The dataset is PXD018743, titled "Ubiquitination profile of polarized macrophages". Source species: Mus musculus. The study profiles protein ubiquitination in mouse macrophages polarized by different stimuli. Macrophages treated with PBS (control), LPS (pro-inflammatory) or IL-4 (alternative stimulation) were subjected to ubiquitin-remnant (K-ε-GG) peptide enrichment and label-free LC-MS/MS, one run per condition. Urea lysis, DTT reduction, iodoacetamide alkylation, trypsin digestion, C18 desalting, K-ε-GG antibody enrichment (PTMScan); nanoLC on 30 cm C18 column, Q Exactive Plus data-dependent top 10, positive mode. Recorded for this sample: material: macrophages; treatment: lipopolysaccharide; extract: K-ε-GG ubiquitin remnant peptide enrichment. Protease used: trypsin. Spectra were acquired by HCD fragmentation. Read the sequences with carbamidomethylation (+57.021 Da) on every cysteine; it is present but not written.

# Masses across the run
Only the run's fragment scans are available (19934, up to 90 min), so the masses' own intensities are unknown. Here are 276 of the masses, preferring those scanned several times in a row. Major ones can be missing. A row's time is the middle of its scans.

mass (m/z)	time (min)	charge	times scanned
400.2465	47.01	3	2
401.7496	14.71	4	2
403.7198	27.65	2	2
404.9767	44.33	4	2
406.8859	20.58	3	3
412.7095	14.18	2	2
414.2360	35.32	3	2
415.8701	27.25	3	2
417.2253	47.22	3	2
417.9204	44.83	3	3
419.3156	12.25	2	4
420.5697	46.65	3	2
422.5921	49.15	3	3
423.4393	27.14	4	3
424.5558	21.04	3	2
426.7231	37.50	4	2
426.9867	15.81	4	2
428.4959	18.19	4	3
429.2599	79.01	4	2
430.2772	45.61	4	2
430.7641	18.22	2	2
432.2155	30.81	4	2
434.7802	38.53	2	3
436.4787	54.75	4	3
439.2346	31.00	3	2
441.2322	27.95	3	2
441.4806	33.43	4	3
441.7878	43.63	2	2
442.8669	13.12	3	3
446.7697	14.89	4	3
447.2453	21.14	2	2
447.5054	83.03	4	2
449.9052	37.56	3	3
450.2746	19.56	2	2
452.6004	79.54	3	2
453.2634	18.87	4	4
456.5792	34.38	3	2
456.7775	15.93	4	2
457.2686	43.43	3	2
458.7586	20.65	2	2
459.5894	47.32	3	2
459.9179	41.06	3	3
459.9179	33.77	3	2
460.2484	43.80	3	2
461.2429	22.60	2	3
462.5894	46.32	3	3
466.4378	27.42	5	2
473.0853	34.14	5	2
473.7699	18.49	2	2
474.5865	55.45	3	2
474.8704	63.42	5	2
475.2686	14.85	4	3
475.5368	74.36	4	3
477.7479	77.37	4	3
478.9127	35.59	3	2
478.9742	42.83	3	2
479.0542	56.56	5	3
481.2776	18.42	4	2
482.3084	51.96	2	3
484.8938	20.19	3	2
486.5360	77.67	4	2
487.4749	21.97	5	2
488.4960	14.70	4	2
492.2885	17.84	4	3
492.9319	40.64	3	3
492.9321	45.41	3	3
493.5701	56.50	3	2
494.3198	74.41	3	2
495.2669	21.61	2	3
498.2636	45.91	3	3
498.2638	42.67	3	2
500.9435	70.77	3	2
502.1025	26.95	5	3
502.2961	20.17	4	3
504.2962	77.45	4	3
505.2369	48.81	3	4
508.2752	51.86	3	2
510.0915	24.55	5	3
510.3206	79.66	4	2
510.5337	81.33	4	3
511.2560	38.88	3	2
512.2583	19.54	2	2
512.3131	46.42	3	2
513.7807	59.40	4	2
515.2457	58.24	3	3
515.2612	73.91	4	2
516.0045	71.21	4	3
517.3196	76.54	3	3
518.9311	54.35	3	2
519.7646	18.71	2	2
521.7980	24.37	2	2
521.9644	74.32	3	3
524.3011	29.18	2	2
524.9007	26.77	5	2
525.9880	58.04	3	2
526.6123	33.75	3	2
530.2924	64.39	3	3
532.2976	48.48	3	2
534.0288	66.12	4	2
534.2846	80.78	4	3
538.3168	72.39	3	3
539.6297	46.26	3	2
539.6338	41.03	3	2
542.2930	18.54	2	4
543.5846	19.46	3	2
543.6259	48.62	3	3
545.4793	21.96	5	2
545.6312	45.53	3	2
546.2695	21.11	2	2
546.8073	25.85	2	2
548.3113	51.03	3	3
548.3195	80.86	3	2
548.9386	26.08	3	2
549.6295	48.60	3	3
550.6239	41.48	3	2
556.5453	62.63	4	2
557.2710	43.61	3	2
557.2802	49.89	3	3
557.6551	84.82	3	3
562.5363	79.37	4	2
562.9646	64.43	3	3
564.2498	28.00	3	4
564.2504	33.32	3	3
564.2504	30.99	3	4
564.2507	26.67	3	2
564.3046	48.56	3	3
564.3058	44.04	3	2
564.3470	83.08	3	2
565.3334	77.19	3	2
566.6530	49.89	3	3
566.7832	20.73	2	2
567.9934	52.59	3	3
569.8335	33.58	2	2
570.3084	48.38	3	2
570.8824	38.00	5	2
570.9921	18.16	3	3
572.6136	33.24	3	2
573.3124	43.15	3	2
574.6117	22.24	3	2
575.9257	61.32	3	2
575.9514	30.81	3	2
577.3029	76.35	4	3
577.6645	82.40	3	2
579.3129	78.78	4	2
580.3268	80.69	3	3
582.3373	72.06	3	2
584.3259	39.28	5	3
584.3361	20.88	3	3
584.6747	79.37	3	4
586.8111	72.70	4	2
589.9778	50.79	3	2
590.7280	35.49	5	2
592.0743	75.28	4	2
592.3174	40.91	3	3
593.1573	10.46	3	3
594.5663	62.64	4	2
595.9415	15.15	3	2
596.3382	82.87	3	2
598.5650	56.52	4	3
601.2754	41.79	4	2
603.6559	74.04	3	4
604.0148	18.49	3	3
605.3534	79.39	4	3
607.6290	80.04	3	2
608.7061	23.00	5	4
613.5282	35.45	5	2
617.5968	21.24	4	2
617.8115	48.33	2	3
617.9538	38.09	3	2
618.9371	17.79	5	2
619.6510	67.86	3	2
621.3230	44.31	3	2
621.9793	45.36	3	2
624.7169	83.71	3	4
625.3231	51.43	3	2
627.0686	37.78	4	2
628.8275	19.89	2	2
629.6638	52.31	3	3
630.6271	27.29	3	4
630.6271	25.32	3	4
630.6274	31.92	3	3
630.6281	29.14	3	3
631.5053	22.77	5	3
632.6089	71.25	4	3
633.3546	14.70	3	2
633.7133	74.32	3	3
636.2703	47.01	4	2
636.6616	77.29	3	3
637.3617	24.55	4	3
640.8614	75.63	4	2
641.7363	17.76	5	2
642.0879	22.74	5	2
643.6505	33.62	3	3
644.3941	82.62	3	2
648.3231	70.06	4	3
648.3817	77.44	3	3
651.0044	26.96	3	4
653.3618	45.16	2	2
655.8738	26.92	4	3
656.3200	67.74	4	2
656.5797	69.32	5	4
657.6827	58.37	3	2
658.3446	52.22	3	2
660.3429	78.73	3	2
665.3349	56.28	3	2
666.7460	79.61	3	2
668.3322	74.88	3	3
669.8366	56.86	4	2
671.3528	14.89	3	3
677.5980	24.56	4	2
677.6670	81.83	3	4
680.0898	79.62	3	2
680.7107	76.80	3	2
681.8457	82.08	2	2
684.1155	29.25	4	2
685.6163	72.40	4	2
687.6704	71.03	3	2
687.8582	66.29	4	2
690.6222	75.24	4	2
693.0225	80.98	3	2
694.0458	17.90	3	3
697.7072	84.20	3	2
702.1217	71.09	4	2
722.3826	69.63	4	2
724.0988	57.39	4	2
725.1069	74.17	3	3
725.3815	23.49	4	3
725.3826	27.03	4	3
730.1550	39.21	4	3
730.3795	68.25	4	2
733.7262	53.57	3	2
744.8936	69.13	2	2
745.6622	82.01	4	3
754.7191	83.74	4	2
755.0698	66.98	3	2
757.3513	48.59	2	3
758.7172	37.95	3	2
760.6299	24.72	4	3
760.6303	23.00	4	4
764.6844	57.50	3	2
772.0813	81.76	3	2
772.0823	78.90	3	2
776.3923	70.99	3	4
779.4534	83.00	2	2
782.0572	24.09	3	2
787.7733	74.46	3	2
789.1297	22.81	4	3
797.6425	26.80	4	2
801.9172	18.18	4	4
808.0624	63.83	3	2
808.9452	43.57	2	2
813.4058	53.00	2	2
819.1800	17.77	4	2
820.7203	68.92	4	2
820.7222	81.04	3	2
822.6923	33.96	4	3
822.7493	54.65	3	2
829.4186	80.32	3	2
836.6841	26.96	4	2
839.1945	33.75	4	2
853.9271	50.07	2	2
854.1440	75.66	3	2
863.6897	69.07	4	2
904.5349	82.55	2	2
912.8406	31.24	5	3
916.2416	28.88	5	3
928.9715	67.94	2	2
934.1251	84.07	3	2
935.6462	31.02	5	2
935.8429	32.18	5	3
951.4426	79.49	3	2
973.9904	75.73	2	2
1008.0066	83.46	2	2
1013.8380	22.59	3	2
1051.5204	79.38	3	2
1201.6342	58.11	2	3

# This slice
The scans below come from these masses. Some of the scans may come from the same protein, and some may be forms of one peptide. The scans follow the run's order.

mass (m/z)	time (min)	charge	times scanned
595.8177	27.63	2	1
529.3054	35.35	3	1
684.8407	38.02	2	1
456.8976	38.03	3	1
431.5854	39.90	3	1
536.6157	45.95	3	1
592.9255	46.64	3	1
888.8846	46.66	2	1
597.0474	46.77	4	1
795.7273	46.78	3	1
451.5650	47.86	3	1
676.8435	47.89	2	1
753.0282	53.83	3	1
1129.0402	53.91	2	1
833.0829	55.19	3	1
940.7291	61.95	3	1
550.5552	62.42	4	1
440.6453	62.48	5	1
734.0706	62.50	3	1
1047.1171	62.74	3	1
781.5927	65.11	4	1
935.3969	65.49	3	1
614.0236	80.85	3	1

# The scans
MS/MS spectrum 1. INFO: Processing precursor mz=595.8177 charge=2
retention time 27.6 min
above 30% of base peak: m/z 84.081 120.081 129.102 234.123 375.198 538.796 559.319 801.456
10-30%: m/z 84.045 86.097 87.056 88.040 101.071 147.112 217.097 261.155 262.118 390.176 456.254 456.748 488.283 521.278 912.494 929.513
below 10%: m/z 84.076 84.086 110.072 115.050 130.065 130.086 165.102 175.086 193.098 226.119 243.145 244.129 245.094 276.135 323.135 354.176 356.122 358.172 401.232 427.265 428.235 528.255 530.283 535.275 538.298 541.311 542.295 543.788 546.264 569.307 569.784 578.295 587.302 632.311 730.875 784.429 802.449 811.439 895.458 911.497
Leading candidate: NFQK[GG]ALNNK (almost certain)
From: Antiviral innate immune response effector IFIT1 (Ifit1, Q64282)
Labelled peaks:
a2	234.12
immonium K-NH3	84.08
y5	559.32
immonium F	120.08
y1-H2O	129.10
y6	801.46
y3	375.20
y8++	538.80
immonium Q	101.07
y2	261.16
y7-NH3	912.49
y7	929.51
b2	262.12
y4	488.28
b3	390.18
y1	147.11
y7-NH3++	456.75
immonium L/I	86.10
a1	87.06
immonium Q-NH3	84.05
internal FQ	276.14
y3-NH3	358.17
y8-NH3++	530.28
internal K[GG]AL	427.27
y2-H2O	243.15
y2-NH3	244.13
y6-NH3	784.43
b2-NH3	245.09
precursor-NH3++	587.30
y6++	401.23
y1-NH3	130.09
internal K[GG]ALN	541.31
y5-NH3	542.30
b4	632.31

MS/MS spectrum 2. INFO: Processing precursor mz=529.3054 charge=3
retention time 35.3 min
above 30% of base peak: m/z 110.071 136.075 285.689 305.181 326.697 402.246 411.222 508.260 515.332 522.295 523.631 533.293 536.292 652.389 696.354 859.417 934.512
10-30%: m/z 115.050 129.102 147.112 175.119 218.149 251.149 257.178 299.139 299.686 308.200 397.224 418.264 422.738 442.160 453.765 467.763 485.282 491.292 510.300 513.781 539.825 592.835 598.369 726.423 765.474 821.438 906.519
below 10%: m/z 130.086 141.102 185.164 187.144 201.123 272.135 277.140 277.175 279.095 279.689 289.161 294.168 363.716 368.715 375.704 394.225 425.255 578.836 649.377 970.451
Leading candidate: HRVDK[GG]ALHLLNR (almost certain)
From: Antiviral innate immune response effector IFIT1 (Ifit1, Q64282)
Labelled peaks:
y4	515.33
y5	652.39
y5++	326.70
immonium H	110.07
b8++	536.29
y3	402.25
b6++	411.22
precursor-NH3+++	523.63
b7	934.51
b4	508.26
y1	175.12
b7++	467.76
y8++	539.83
y6	765.47
b9++	592.84
b6	821.44
a7	906.52
internal LH	251.15
y2-NH3	272.14
b2	294.17
b10++	649.38
b5++	375.70
y2	289.16
b2-NH3	277.14

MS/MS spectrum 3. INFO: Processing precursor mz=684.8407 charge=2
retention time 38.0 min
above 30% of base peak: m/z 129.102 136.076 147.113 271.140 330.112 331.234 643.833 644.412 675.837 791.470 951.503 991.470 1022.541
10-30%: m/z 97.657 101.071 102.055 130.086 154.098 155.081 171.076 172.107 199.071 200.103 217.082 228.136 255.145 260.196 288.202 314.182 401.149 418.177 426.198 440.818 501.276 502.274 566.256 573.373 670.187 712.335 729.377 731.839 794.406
Leading candidate: QAM[Oxidation]ACFAK[GG]ALK (almost certain)
From: Antiviral innate immune response effector IFIT1 (Ifit1, Q64282)
Labelled peaks:
b3-NH3	330.11
precursor-H2O++	675.84
y1-H2O	129.10
y7	951.50
y1	147.11
y8	1022.54
y6	791.47
y5	644.41
y3	331.23
b4-NH3	401.15
y1-NH3	130.09
y2	260.20
y4	573.37
a1	101.07
a2	172.11
b4	418.18
b2	200.10
internal AK[GG]	314.18

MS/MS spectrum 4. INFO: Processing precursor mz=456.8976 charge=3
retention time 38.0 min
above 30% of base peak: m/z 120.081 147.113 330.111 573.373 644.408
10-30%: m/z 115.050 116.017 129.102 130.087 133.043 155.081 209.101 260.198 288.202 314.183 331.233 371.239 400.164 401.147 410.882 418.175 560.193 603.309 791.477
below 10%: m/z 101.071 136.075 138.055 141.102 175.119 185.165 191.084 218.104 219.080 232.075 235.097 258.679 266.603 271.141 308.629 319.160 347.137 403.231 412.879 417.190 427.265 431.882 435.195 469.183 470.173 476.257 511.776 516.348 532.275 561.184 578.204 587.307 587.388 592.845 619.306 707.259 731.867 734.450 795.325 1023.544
The same neutral mass as scan 3, at another charge and at about the same time. Recurring here: that scan's b4, y1, y2, y3, y4, y5 and y6.
Leading candidate: QAM[Oxidation]ACFAK[GG]ALK (almost certain)
From: Antiviral innate immune response effector IFIT1 (Ifit1, Q64282)
Labelled peaks:
immonium F	120.08
y4	573.37
y1	147.11
b3-NH3	330.11
y5	644.41
y3	331.23
y1-H2O	129.10
y1-NH3	130.09
y6	791.48
immonium C(cam)	133.04
y2	260.20
b4	418.18
b5-H2O	560.19
b4-NH3	401.15
internal AK[GG]	314.18
b4-H2O	400.16
b5	578.20
internal K[GG]AL	427.27
a1	101.07
internal AC	232.08
b5-NH3	561.18
b6-H2O	707.26
internal AM[Oxidation]	219.08
internal AM[Oxidation]-CO	191.08
y7++	476.26
b3	347.14
y8++	511.78

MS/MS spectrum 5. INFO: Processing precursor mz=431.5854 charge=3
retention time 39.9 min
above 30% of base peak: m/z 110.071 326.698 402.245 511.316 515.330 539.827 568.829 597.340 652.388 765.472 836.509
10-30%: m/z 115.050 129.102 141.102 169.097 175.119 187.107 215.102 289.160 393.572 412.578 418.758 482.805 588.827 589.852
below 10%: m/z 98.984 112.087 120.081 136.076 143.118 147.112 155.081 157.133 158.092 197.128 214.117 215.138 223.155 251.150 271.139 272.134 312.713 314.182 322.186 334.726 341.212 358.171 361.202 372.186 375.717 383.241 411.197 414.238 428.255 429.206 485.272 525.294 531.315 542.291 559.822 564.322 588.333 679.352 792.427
Relative to scan 2, this peptide measures about 293.16 Da lighter. Shared peaks include scan 2's y1, y2, y3, y4, y5, y5++, y6 and y8++. Moved by the same mass: that scan's b4 to 215.10 (b2 here).
Leading candidate: VDK[GG]ALHLLNR (almost certain)
From: Antiviral innate immune response effector IFIT1 (Ifit1, Q64282)
Labelled peaks:
y9++	597.34
y4	515.33
y5	652.39
y8++	539.83
y3	402.25
y7	836.51
y6	765.47
immonium H	110.07
y5++	326.70
a2	187.11
b2	215.10
y1	175.12
y7++	418.76
y2	289.16
y9-NH3++	588.83
y6++	383.24
internal LH	251.15
b9++	559.82
internal K[GG]A	314.18
y2-NH3	272.13
internal DK[GG]A	429.21
y9-H2O++	588.33
internal DK[GG]AL	542.29
internal ALH	322.19
immonium R-NH3	112.09
y8-NH3++	531.32
internal DK[GG]	358.17
internal K[GG]ALH	564.32
y1-NH3	158.09
internal LH-CO	223.16

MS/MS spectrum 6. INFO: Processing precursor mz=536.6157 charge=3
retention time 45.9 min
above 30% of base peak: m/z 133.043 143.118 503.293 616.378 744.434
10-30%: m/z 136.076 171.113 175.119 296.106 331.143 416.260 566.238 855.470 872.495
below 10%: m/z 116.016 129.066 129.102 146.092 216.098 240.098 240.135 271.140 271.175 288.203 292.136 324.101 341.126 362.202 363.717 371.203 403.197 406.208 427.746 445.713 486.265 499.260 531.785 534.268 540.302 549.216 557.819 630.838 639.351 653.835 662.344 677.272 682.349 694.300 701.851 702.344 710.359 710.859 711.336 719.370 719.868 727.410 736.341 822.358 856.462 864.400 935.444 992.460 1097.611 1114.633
Leading candidate: GLCYK[GG]QQISQLR (almost certain)
From: Antiviral innate immune response effector IFIT1 (Ifit1, Q64282)
Labelled peaks:
y4	503.29
a2	143.12
y5	616.38
immonium C(cam)	133.04
y6	744.43
y7	872.50
b2	171.11
internal CY-CO	296.11
internal CYK[GG]	566.24
y7-NH3	855.47
b3	331.14
y1	175.12
y3	416.26
immonium Y	136.08
y2	288.20
y8++	557.82
y6-NH3	727.41
y8	1114.63
y10-NH3++	710.86
internal K[GG]Q	371.20
internal CYK[GG]Q	694.30
y9++	639.35
internal SQ	216.10
y7-H2O++	427.75
b5	736.34
internal K[GG]QQ	499.26
y6-H2O++	363.72
y9-NH3++	630.84
internal YK[GG]	406.21
y10++ 13C	719.87
internal YK[GG]Q	534.27
internal CY	324.10
y10++	719.37
y2-NH3	271.18
y8-NH3	1097.61
b7	992.46
y10-H2O++	710.36
y4-NH3	486.27
b6	864.40

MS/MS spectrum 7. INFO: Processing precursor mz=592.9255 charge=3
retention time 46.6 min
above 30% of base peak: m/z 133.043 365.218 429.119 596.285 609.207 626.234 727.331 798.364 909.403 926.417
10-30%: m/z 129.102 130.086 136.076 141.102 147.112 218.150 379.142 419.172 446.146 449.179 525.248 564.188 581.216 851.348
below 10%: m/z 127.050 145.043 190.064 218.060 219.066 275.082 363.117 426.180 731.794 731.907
Leading candidate: CGGGNYK[GG]QAMACFAK (almost certain)
From: Antiviral innate immune response effector IFIT1 (Ifit1, Q64282)
Labelled peaks:
y7	798.36
y6	727.33
y5	596.29
y8	926.42
a1	133.04
y8-NH3	909.40
b6	609.21
y3	365.22
b5-NH3	429.12
b5	446.15
y1-H2O	129.10
y4	525.25
immonium Y	136.08
internal ACF	379.14
y1	147.11
y1-NH3	130.09
a6	581.22
y2	218.15
b7	851.35
b2	218.06
a2	190.06
internal MAC	363.12
b7++	426.18
b3	275.08

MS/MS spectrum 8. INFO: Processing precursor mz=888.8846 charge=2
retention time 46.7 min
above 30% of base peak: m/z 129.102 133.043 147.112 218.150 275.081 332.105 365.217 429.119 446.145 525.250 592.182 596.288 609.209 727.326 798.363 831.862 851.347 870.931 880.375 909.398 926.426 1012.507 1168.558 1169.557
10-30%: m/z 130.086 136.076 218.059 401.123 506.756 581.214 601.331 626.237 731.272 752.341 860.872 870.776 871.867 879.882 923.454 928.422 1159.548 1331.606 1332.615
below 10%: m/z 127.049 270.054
The same neutral mass as scan 7, in a different charge state and at about the same time. Shared peaks include that scan's y1, y2, y3, y4, y5, y6, y7 and y8.
Leading candidate: CGGGNYK[GG]QAMACFAK (almost certain)
From: Antiviral innate immune response effector IFIT1 (Ifit1, Q64282)
Labelled peaks:
y8	926.43
y7	798.36
y5	596.29
y4	525.25
y6	727.33
y2	218.15
y9 13C	1169.56
y3	365.22
y8-NH3	909.40
y1	147.11
y9	1168.56
b6-NH3	592.18
precursor-NH3++	880.38
y1-H2O	129.10
b3	275.08
b6	609.21
b5-NH3	429.12
b5	446.15
a1	133.04
b7	851.35
b4	332.11
b2	218.06
y1-NH3	130.09
immonium Y	136.08
precursor-H2O++	879.88
a6	581.21

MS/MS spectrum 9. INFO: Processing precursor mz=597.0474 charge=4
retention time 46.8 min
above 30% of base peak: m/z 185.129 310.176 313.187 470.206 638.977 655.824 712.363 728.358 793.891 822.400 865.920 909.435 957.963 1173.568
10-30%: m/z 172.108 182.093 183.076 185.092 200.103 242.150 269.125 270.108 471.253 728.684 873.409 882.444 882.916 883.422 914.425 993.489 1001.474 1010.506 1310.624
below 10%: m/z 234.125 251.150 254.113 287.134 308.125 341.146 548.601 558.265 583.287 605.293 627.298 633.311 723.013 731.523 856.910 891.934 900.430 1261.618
Leading candidate: ALQASPSSGYLHYQK[GG]GLCYK (almost certain)
From: Antiviral innate immune response effector IFIT1 (Ifit1, Q64282)
Labelled peaks:
y13++	865.92
y14++	909.44
y15+++	638.98
y12++	822.40
y15++	957.96
y9++	655.82
b2	185.13
y8	1173.57
b3	313.19
y3	470.21
y2	310.18
y10++	712.36
y11++	793.89
internal QA	200.10
internal SP	185.09
y9	1310.62
internal QA-CO	172.11
y6	882.44
b5	471.25
y7	1010.51
internal LQ	242.15
y7-NH3	993.49
y16++	1001.47
internal QAS-H2O	269.13
y14-H2O++	900.43
internal LH	251.15
y13-H2O++	856.91
internal SGY	308.13
internal QAS	287.13
y4	583.29
internal PSSGYL	605.29
y12+++	548.60

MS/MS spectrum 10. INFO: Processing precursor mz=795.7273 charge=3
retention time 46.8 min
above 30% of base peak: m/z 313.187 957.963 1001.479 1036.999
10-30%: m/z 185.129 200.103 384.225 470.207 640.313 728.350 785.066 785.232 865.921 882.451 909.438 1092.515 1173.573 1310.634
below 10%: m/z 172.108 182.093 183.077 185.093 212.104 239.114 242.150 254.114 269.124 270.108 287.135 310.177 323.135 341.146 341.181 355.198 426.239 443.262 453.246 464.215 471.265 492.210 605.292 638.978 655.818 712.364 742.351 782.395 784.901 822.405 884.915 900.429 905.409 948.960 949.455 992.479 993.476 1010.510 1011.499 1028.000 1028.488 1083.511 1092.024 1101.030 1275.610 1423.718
Same neutral mass as scan 9, at another charge and at about the same time. Shared peaks include scan 9's y9, y9++, y10++, y12++, y13++, y14++, y15++ and y16++.
Leading candidate: ALQASPSSGYLHYQK[GG]GLCYK (almost certain)
From: Antiviral innate immune response effector IFIT1 (Ifit1, Q64282)
Labelled peaks:
y15++	957.96
y16++	1001.48
y17++	1037.00
b3	313.19
b2	185.13
y18-NH3++	1092.52
y8	1173.57
y9	1310.63
y3	470.21
internal QA	200.10
y14++	909.44
y5	640.31
y13++	865.92
b4	384.23
y6	882.45
y7	1010.51
internal LQ	242.15
y2	310.18
y12++	822.41
y17-H2O++	1028.00
y10	1423.72
y7-NH3	993.48
y16-H2O++	992.48
y15-NH3++	949.46
internal QAS	287.14
y17-NH3++	1028.49
y9++	655.82
internal QAS-H2O	269.12
y15-H2O++	948.96
y18++	1101.03
internal QA-CO	172.11
internal PSSGYL	605.29
b5-H2O	453.25
y14-H2O++	900.43
y18-H2O++	1092.02
internal PSSGY	492.21
internal SP	185.09
y10++	712.36

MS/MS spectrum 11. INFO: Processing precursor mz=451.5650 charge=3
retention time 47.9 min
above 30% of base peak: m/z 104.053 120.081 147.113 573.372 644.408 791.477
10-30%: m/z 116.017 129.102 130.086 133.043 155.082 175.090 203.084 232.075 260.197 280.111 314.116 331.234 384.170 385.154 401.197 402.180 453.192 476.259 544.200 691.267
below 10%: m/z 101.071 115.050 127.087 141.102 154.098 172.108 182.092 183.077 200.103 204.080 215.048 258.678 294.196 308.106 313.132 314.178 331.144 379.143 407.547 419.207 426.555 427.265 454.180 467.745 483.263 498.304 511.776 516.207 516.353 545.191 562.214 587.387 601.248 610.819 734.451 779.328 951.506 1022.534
Against scan 3, the neutral mass is about 15.99 Da lighter. Shared peaks include scan 3's b2, y1, y2, y3, y4, y5, y6 and y7. Moved by the same mass: that scan's b4 to 402.18.
Leading candidate: QAMACFAK[GG]ALK (almost certain)
From: Antiviral innate immune response effector IFIT1 (Ifit1, Q64282)
Labelled peaks:
immonium F	120.08
y5	644.41
immonium M	104.05
y4	573.37
y1	147.11
y6	791.48
immonium C(cam)	133.04
b3-NH3	314.12
y3	331.23
y1-NH3	130.09
y1-H2O	129.10
b4-H2O	384.17
y2	260.20
internal AC	232.08
b5-H2O	544.20
internal AM-CO	175.09
b4-NH3	385.15
y7++	476.26
b4	402.18
internal CF-CO	280.11
b6-H2O	691.27
internal AM	203.08
internal K[GG]AL	427.27
b2-H2O	182.09
a1	101.07
y7	951.51
b2	200.10
a2	172.11
b3-H2O	313.13
b3	331.14
b2-NH3	183.08
b5	562.21
internal ACF	379.14
internal AC-CO	204.08
internal AK[GG]AL	498.30
internal CF	308.11
y7-NH3++	467.75
y8++	511.78

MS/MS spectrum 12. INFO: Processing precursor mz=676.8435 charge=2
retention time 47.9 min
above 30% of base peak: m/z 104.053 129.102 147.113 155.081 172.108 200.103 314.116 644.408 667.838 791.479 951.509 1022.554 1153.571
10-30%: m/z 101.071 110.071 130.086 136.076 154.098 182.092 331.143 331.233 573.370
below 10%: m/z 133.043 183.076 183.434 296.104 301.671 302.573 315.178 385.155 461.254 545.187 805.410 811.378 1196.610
The same neutral mass as scan 11, at another charge and at about the same time. Shared peaks include that scan's b2, b3, y1, y3, y4, y5, y6 and y7.
Leading candidate: QAMACFAK[GG]ALK (almost certain)
From: Antiviral innate immune response effector IFIT1 (Ifit1, Q64282)
Labelled peaks:
precursor-H2O++	667.84
b3-NH3	314.12
y7	951.51
y8	1022.55
y6	791.48
immonium M	104.05
y9	1153.57
a2	172.11
b2	200.10
y1	147.11
y5	644.41
y1-H2O	129.10
b2-H2O	182.09
y4	573.37
y1-NH3	130.09
b3	331.14
a1	101.07
y3	331.23
b2-NH3	183.08
b4-NH3	385.16
b5-NH3	545.19
immonium C(cam)	133.04
internal FAK[GG]	461.25

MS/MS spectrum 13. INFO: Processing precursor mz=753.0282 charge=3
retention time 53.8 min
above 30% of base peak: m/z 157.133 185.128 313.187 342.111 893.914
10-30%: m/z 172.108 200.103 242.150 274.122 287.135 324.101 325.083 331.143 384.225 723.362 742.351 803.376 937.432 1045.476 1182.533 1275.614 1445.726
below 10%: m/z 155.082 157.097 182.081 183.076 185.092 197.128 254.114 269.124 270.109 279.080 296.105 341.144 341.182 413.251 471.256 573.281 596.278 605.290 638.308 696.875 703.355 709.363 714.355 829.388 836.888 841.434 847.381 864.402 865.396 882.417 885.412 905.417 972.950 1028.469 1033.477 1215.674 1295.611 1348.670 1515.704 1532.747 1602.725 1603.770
Compared with scan 10, the neutral mass is about 128.10 Da lighter. The peaks in common include that scan's b2, b3 and b4. Moved by the same mass: that scan's y2 to 182.08 (y1 here), y3 to 342.11 (y2 here), y7 to 882.42 (y6 here), y8 to 1045.48 (y7 here), y9 to 1182.53 (y8 here).
Leading candidate: ALQASPSSGYLHYQK[GG]GLCY (almost certain)
From: Antiviral innate immune response effector IFIT1 (Ifit1, Q64282)
Labelled peaks:
y2	342.11
a2	157.13
b3	313.19
y14++	893.91
b2	185.13
internal QA	200.10
y2-H2O	324.10
y15++	937.43
b4	384.23
internal GLC	331.14
y8	1182.53
internal LQ	242.15
y7	1045.48
internal QAS	287.14
internal QA-CO	172.11
internal LC	274.12
internal K[GG]GLC	573.28
internal SP-CO	157.10
y16++	972.95
internal SP	185.09
b5	471.26
internal K[GG]GL	413.25
internal QAS-H2O	269.12
y11	1515.70
y9	1295.61
b7-NH3	638.31
y6	882.42
y12	1602.73
internal PSSGYL	605.29
y1	182.08

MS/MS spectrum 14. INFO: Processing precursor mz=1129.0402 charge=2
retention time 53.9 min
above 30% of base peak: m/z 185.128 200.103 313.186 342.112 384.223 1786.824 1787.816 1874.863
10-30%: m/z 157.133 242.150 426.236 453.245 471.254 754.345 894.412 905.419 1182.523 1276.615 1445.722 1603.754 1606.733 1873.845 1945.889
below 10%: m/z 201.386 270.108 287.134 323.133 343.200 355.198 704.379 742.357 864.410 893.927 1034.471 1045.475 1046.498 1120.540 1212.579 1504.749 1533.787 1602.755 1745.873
Same neutral mass as scan 13, at another charge and at about the same time. The peaks in common include that scan's b3, b4, b5, y2, y7, y8, y12 and y14++.
Leading candidate: ALQASPSSGYLHYQK[GG]GLCY (almost certain)
From: Antiviral innate immune response effector IFIT1 (Ifit1, Q64282)
Labelled peaks:
b3	313.19
y14 13C	1787.82
y14	1786.82
y2	342.11
b4	384.22
y15 13C	1874.86
internal QA	200.10
b2	185.13
b5	471.25
a2	157.13
y15	1873.85
y5	754.35
internal LQ	242.15
y8	1182.52
b5-H2O	453.25
b12	1212.58
internal QAS	287.13
y12	1602.76
y14++	893.93
b15	1745.87
y7	1045.48
precursor-NH3++	1120.54

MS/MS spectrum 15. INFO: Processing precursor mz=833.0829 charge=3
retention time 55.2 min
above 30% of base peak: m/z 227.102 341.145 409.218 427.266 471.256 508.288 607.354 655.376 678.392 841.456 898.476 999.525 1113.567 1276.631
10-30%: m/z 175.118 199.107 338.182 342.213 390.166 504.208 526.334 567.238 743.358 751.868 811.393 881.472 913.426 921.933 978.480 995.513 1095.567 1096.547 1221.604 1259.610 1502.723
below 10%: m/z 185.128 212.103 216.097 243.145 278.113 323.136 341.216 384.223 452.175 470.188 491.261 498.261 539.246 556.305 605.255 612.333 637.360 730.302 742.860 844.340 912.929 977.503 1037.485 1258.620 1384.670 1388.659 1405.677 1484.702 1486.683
Leading candidate: ALK[GG]VEPENPEYNTGYAVVAYR (almost certain)
From: Antiviral innate immune response effector IFIT1 (Ifit1, Q64282)
Labelled peaks:
y8	898.48
y10	1113.57
y6	678.39
y9	999.53
b5	655.38
y11	1276.63
b3	427.27
internal EP	227.10
internal PEN	341.15
y4	508.29
y7	841.46
y5	607.35
y3	409.22
internal K[GG]VE	471.26
b8	995.51
b4	526.33
y13++	751.87
b10	1221.60
internal EP-CO	199.11
y10-NH3	1096.55
y13	1502.72
internal PENPE	567.24
y1	175.12
internal K[GG]V	342.21
b7	881.47
y11-NH3	1259.61
y13-NH3++	743.36
y2	338.18
y16++	921.93
internal NPEY	504.21
y16-NH3++	913.43
b8-NH3	978.48
internal PEY	390.17
y13-H2O++	742.86
y12	1405.68
internal PENPEY	730.30
y11-H2O	1258.62
y4-NH3	491.26
internal NT	216.10
y13-H2O	1484.70
b2	185.13
internal YN	278.11
internal NP	212.10
b11	1384.67
y16-H2O++	912.93
internal AVVA	341.22
internal PEYNT	605.26
internal PEN-H2O	323.14
b5-H2O	637.36
b8++	498.26
b8-H2O	977.50
internal EPEN	470.19

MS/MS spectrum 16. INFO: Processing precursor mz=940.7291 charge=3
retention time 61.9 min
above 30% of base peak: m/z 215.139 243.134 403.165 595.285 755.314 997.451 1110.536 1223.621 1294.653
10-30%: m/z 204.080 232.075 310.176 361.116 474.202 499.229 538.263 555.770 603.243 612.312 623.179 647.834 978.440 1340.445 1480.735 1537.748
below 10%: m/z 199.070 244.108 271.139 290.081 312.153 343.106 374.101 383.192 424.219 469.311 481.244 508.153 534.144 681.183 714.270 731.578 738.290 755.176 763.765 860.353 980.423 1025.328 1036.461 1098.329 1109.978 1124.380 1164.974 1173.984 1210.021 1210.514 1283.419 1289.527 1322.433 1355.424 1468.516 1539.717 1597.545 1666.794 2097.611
Leading candidate: LECAEM[Oxidation]DCEEGWALLK[GG]CGGGNYK (almost certain)
From: Antiviral innate immune response effector IFIT1 (Ifit1, Q64282)
Labelled peaks:
y8	997.45
y7	755.31
y9	1110.54
y10	1223.62
y6	595.29
y11	1294.65
a2	215.14
b3	403.17
b2	243.13
y13	1537.75
y9++	555.77
y8++	499.23
internal ECA	361.12
b11	1340.45
y10++	612.31
y11++	647.83
y2	310.18
y5	538.26
b5	603.24
internal CA	232.08
internal CA-CO	204.08
b4	474.20
y12	1480.74
y16++	978.44
y19++	1173.98
y4	481.24
b10	1283.42
y3	424.22
internal LLK[GG]	469.31
internal GW	244.11
internal CAEM[Oxidation]	508.15
b8	1025.33
internal ECA-H2O	343.11
y21++	1289.53
y19-H2O++	1164.97
b11-H2O	1322.43
y7-NH3	738.29
y14	1666.79
b13	1597.55
internal EC	290.08
y8-NH3	980.42

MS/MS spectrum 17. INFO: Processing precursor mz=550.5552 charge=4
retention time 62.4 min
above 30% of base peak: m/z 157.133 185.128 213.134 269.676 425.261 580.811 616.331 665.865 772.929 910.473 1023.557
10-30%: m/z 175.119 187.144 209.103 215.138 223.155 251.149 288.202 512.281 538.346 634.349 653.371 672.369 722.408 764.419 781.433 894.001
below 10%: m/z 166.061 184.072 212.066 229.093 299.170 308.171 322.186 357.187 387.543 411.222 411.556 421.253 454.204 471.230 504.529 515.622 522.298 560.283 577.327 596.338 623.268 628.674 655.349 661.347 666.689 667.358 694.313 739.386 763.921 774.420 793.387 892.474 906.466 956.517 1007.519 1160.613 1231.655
Leading candidate: ALNNK[GG]TLVAHIEQDIHLR (almost certain)
From: Antiviral innate immune response effector IFIT1 (Ifit1, Q64282)
Labelled peaks:
a2	157.13
y13++	772.93
y7	910.47
y9++	580.81
y4++	269.68
y3	425.26
y8	1023.56
y10++	616.33
y11++	665.87
b2	185.13
y3++	213.13
y12++	722.41
y2	288.20
y4	538.35
y6	781.43
y14++	894.00
y5	653.37
internal AH	209.10
y1	175.12
y15+++	634.35
y8++	512.28
internal HI	251.15
internal TL-CO	187.14
internal TL	215.14
internal HI-CO	223.16
y16+++	672.37
y14+++	596.34
internal NN	229.09
b3	299.17
internal VAH	308.17
y9	1160.61
b5	655.35
internal NK[GG]	357.19
y9+++	387.54
internal NNK[GG]	471.23
internal AHI	322.19
y10	1231.66
y10+++ 13C	411.56
internal LVAH	421.25
y13+++	515.62
y10+++	411.22
y13-H2O++	763.92

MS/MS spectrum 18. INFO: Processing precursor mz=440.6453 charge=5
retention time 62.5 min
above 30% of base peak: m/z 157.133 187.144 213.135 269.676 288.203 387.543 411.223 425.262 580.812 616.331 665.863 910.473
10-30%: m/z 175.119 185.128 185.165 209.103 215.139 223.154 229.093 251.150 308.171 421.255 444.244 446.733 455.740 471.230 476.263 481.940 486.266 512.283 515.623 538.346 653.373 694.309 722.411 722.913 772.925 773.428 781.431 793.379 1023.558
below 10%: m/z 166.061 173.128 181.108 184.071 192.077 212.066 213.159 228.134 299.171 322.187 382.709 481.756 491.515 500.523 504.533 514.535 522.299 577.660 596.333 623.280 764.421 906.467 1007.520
Same neutral mass as scan 17, at another charge and at about the same time. The peaks in common include scan 17's y9+++, y10++, y10+++, y11++, y12++, y13++, y13+++ and y14+++.
Leading candidate: ALNNK[GG]TLVAHIEQDIHLR (almost certain)
From: Antiviral innate immune response effector IFIT1 (Ifit1, Q64282)
Labelled peaks:
a2	157.13
y4++	269.68
y3	425.26
y9++	580.81
y3++	213.14
internal TL-CO	187.14
y7	910.47
y10++	616.33
y11++	665.86
y2	288.20
y10+++	411.22
y9+++	387.54
internal AH	209.10
internal TL	215.14
b2	185.13
y6	781.43
y4	538.35
y11+++	444.24
y8	1023.56
y1	175.12
y12+++	481.94
internal VAH	308.17
y8++	512.28
internal HI	251.15
y13+++	515.62
internal LV-CO	185.17
y5	653.37
y13++ 13C	773.43
b8-NH3++	476.26
y12++ 13C	722.91
y13++	772.93
y12++	722.41
internal HI-CO	223.15
y7-H2O++	446.73
internal NN	229.09
internal LVAH	421.26
internal NNK[GG]	471.23
y7++	455.74
internal AHI	322.19
internal LN	228.13
y13-NH3++	764.42
y6-NH3++	382.71
b3	299.17
internal AH-CO	181.11
y14+++	596.33
internal LV	213.16

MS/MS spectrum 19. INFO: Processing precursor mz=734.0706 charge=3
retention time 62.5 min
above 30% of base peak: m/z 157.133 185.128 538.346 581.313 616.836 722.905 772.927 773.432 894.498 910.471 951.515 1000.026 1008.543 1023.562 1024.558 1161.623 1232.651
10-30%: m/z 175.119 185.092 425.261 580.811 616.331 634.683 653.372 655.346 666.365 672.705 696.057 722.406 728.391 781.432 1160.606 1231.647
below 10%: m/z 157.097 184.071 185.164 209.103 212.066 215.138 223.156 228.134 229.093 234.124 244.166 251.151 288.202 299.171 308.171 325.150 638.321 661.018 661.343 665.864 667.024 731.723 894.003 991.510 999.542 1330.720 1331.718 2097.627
Leading candidate: ALNNK[GG]TLVAHIEQDIHLR with an M+1 precursor (about even); alternatively ALNN[Deamidated]K[GG]TLVAHIEQDIHLR (about even)
A deamidated peptide is hard to tell from a heavier isotope of the unmodified one.
From: Antiviral innate immune response effector IFIT1 (Ifit1, Q64282)
Labelled peaks (first sequence):
a2	157.13
y13++ 13C	773.43
y7	910.47
b8-NH3	951.52
y4	538.35
y14++ 13C	894.50
y8 13C	1024.56
y8	1023.56
b2	185.13
y9++ 13C	581.31
y10 13C	1232.65
y10++ 13C	616.84
y13++	772.93
y12++ 13C	722.91
y6	781.43
y11++ 13C	666.37
y9	1160.61
y5	653.37
y9++	580.81
y1	175.12
y10++	616.33
y10	1231.65
b5	655.35
y3	425.26
y12++	722.41
y2	288.20
internal HI	251.15
y11 13C	1331.72
b3	299.17
internal TL	215.14
y14++	894.00
internal VAH	308.17
y11	1330.72
internal LN	228.13
y11++	665.86
internal HI-CO	223.16
internal AH	209.10
b5-NH3	638.32
internal NN	229.09

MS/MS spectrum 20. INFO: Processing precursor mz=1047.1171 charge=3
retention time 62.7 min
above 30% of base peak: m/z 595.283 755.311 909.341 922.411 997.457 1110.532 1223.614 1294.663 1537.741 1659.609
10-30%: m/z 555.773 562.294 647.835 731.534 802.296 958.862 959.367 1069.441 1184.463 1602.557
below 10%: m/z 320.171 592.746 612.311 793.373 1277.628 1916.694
Compared with scan 16, the neutral mass is about 319.16 Da heavier. Recurring here: scan 16's y8, y9, y9++, y10, y10++, y11, y11++ and y13. Shifted by that mass: scan 16's b2 to 562.29 (b4 here), b4 to 793.37 (b6 here), b5 to 922.41 (b7 here), b10 to 1602.56 (b12 here), b11 to 1659.61 (b13 here).
Leading candidate: YRLECAEM[Oxidation]DCEEGWALLK[GG]CGGGNYK (almost certain)
From: Antiviral innate immune response effector IFIT1 (Ifit1, Q64282)
Labelled peaks:
y8	997.46
y10	1223.61
y7	755.31
y9	1110.53
y11	1294.66
y6	595.28
b7	922.41
b13	1659.61
y13	1537.74
b15++ 13C	959.37
b15++	958.86
b12	1602.56
b9	1184.46
b8	1069.44
y9++	555.77
y11++	647.84
b4	562.29
y10++	612.31
y11-NH3	1277.63
b15	1916.69
b6	793.37
b9++	592.75
b2	320.17

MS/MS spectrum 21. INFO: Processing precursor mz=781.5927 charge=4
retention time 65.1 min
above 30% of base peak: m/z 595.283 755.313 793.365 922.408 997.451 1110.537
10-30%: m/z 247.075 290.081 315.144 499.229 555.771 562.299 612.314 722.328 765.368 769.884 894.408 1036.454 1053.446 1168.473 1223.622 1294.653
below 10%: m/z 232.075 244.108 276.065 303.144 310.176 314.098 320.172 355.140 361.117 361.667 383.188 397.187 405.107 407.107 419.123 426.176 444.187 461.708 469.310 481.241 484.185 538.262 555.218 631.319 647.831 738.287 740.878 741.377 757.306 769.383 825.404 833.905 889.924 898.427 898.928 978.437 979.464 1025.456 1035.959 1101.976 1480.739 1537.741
Compared with scan 20, the neutral mass is about 15.99 Da lighter. Shared peaks include scan 20's y8, y9, y9++, y10, y10++, y11, y11++ and y13. Moved by the same mass: that scan's b8 to 1053.45, b9 to 1168.47.
Leading candidate: YRLECAEMDCEEGWALLK[GG]CGGGNYK (almost certain)
From: Antiviral innate immune response effector IFIT1 (Ifit1, Q64282)
Labelled peaks:
b7	922.41
y7	755.31
y8	997.45
b6	793.37
y9	1110.54
y6	595.28
b9	1168.47
y11	1294.65
y10	1223.62
b5	722.33
b4	562.30
y8++	499.23
b8	1053.45
a6	765.37
y17++ 13C	1036.45
a7	894.41
y9++	555.77
internal EC	290.08
internal GWA	315.14
y13++ 13C	769.88
y10++	612.31
internal MD	247.08
b6++	397.19
y5	538.26
y13++	769.38
b7++	461.71
y11++	647.83
internal DC	276.07
internal GW	244.11
internal ECA	361.12
y2	310.18
b2	320.17
y14++	833.91
y17++	1035.96
internal CEE	419.12
y13	1537.74
b2-NH3	303.14
y16++	978.44
internal DCE	405.11
y12++ 13C	741.38
y15++ 13C	898.93
b5++	361.67
y12	1480.74
a8	1025.46
y7-NH3	738.29
y4	481.24
y12++	740.88
y15++	898.43
internal CA	232.08
internal MDC	407.11
internal LLK[GG]	469.31
internal EGWA	444.19

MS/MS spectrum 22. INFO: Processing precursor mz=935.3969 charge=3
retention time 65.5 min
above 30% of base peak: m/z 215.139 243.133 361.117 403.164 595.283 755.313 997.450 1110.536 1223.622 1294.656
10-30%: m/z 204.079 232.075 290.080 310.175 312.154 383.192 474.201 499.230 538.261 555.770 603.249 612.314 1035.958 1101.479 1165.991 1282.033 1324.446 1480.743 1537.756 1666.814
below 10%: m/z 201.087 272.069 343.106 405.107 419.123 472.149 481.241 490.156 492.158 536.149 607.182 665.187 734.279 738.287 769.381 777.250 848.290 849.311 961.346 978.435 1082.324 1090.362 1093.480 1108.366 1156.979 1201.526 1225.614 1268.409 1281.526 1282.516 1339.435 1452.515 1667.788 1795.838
Compared with scan 16, this peptide measures about 16.00 Da lighter. The peaks in common include that scan's y9++, y10, y10++, y11, y12, y13, y14 and y16++. Moved by the same mass, divided by the ion's charge: scan 16's b11 to 1324.45, y19++ to 1165.99, y21++ to 1281.53.
Leading candidate: LECAEMDCEEGWALLK[GG]CGGGNYK (almost certain)
From: Antiviral innate immune response effector IFIT1 (Ifit1, Q64282)
Labelled peaks:
y7	755.31
y8	997.45
y9	1110.54
y11	1294.66
a2	215.14
y10	1223.62
y6	595.28
b3	403.16
internal ECA	361.12
b2	243.13
y13	1537.76
internal CA	232.08
internal CA-CO	204.08
y18++	1101.48
y9++	555.77
y8++	499.23
y5	538.26
b5	603.25
y12	1480.74
y14	1666.81
y17++	1035.96
internal EC	290.08
b4	474.20
y21++ 13C	1282.03
y10++	612.31
y2	310.18
y19++	1165.99
b11	1324.45
y16++	978.44
internal ECA-H2O	343.11
y4	481.24
internal AE	201.09
y20++	1201.53
y7-NH3	738.29
internal CEE	419.12
internal ECAE	490.16
y19-H2O++	1156.98
b6	734.28
b7	849.31
internal DCE	405.11
internal EC-H2O	272.07
y15	1795.84
internal EMDC	536.15
y21++	1281.53
y13++	769.38
internal CAEM	492.16

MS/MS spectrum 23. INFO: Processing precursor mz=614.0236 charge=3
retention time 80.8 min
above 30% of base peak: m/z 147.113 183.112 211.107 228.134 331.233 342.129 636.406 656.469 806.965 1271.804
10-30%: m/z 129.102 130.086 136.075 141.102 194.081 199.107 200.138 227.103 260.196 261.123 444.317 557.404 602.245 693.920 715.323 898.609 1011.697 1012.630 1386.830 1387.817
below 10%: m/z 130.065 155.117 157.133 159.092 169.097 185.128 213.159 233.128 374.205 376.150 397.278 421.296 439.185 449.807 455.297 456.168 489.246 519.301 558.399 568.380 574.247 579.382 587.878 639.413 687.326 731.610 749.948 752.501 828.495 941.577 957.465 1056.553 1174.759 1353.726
Leading candidate: LNPEDPYLK[GG]VLLALK (almost certain)
From: Antiviral innate immune response effector IFIT1 (Ifit1, Q64282)
Labelled peaks:
internal PED	342.13
y13++	806.97
b2	228.13
y10	1271.80
b2-NH3	211.11
y10++	636.41
y6	656.47
y3	331.23
y1	147.11
y7	898.61
y5	557.40
y2	260.20
y4	444.32
internal PE-CO	199.11
internal PE	227.10
y8	1011.70
y1-H2O	129.10
internal PEDPYL	715.32
a2	200.14
y11	1386.83
immonium Y	136.08
y11++	693.92
y1-NH3	130.09
internal PY	261.12
internal PEDPY	602.25
internal LK[GG]VL	568.38
internal VL	213.16
internal PYLK[GG]VL	828.50
internal LK[GG]V	455.30
internal PY-CO	233.13
internal PYL	374.21
y9	1174.76
internal DPY	376.15
internal VLLA	397.28
y7++	449.81
internal NPED	456.17
internal LA-CO	157.13
internal LA	185.13
y9++	587.88

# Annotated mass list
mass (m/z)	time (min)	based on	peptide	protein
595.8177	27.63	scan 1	NFQK[GG]ALNNK	Ifit1
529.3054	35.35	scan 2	HRVDK[GG]ALHLLNR	Ifit1
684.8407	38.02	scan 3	QAM[Oxidation]ACFAK[GG]ALK	Ifit1
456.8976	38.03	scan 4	QAM[Oxidation]ACFAK[GG]ALK	Ifit1
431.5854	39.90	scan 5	VDK[GG]ALHLLNR	Ifit1
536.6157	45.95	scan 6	GLCYK[GG]QQISQLR	Ifit1
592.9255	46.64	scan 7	CGGGNYK[GG]QAMACFAK	Ifit1
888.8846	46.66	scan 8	CGGGNYK[GG]QAMACFAK	Ifit1
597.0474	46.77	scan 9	ALQASPSSGYLHYQK[GG]GLCYK	Ifit1
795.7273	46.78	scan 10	ALQASPSSGYLHYQK[GG]GLCYK	Ifit1
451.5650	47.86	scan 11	QAMACFAK[GG]ALK	Ifit1
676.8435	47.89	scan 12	QAMACFAK[GG]ALK	Ifit1
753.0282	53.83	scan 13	ALQASPSSGYLHYQK[GG]GLCY	Ifit1
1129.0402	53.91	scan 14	ALQASPSSGYLHYQK[GG]GLCY	Ifit1
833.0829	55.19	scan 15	ALK[GG]VEPENPEYNTGYAVVAYR	Ifit1
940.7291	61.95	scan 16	LECAEM[Oxidation]DCEEGWALLK[GG]CGGGNYK	Ifit1
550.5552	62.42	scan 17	ALNNK[GG]TLVAHIEQDIHLR	Ifit1
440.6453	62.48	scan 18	ALNNK[GG]TLVAHIEQDIHLR	Ifit1
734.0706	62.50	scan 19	ALNNK[GG]TLVAHIEQDIHLR with an M+1 precursor (uncertain)	Ifit1
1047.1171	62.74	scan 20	YRLECAEM[Oxidation]DCEEGWALLK[GG]CGGGNYK	Ifit1
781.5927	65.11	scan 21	YRLECAEMDCEEGWALLK[GG]CGGGNYK	Ifit1
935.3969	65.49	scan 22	LECAEMDCEEGWALLK[GG]CGGGNYK	Ifit1
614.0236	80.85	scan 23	LNPEDPYLK[GG]VLLALK	Ifit1

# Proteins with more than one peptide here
- Scans 1, 2, 3, 4, 5, 6, 7, 8, 9, 10, 11, 12, 13, 14, 15, 16, 17, 18, 19, 20, 21, 22 and 23: 13 peptides of Antiviral innate immune response effector IFIT1 (Ifit1, Q64282). These scans cover residues 131-184, 203-217, 256-294 and 351-372 of its 463 residues.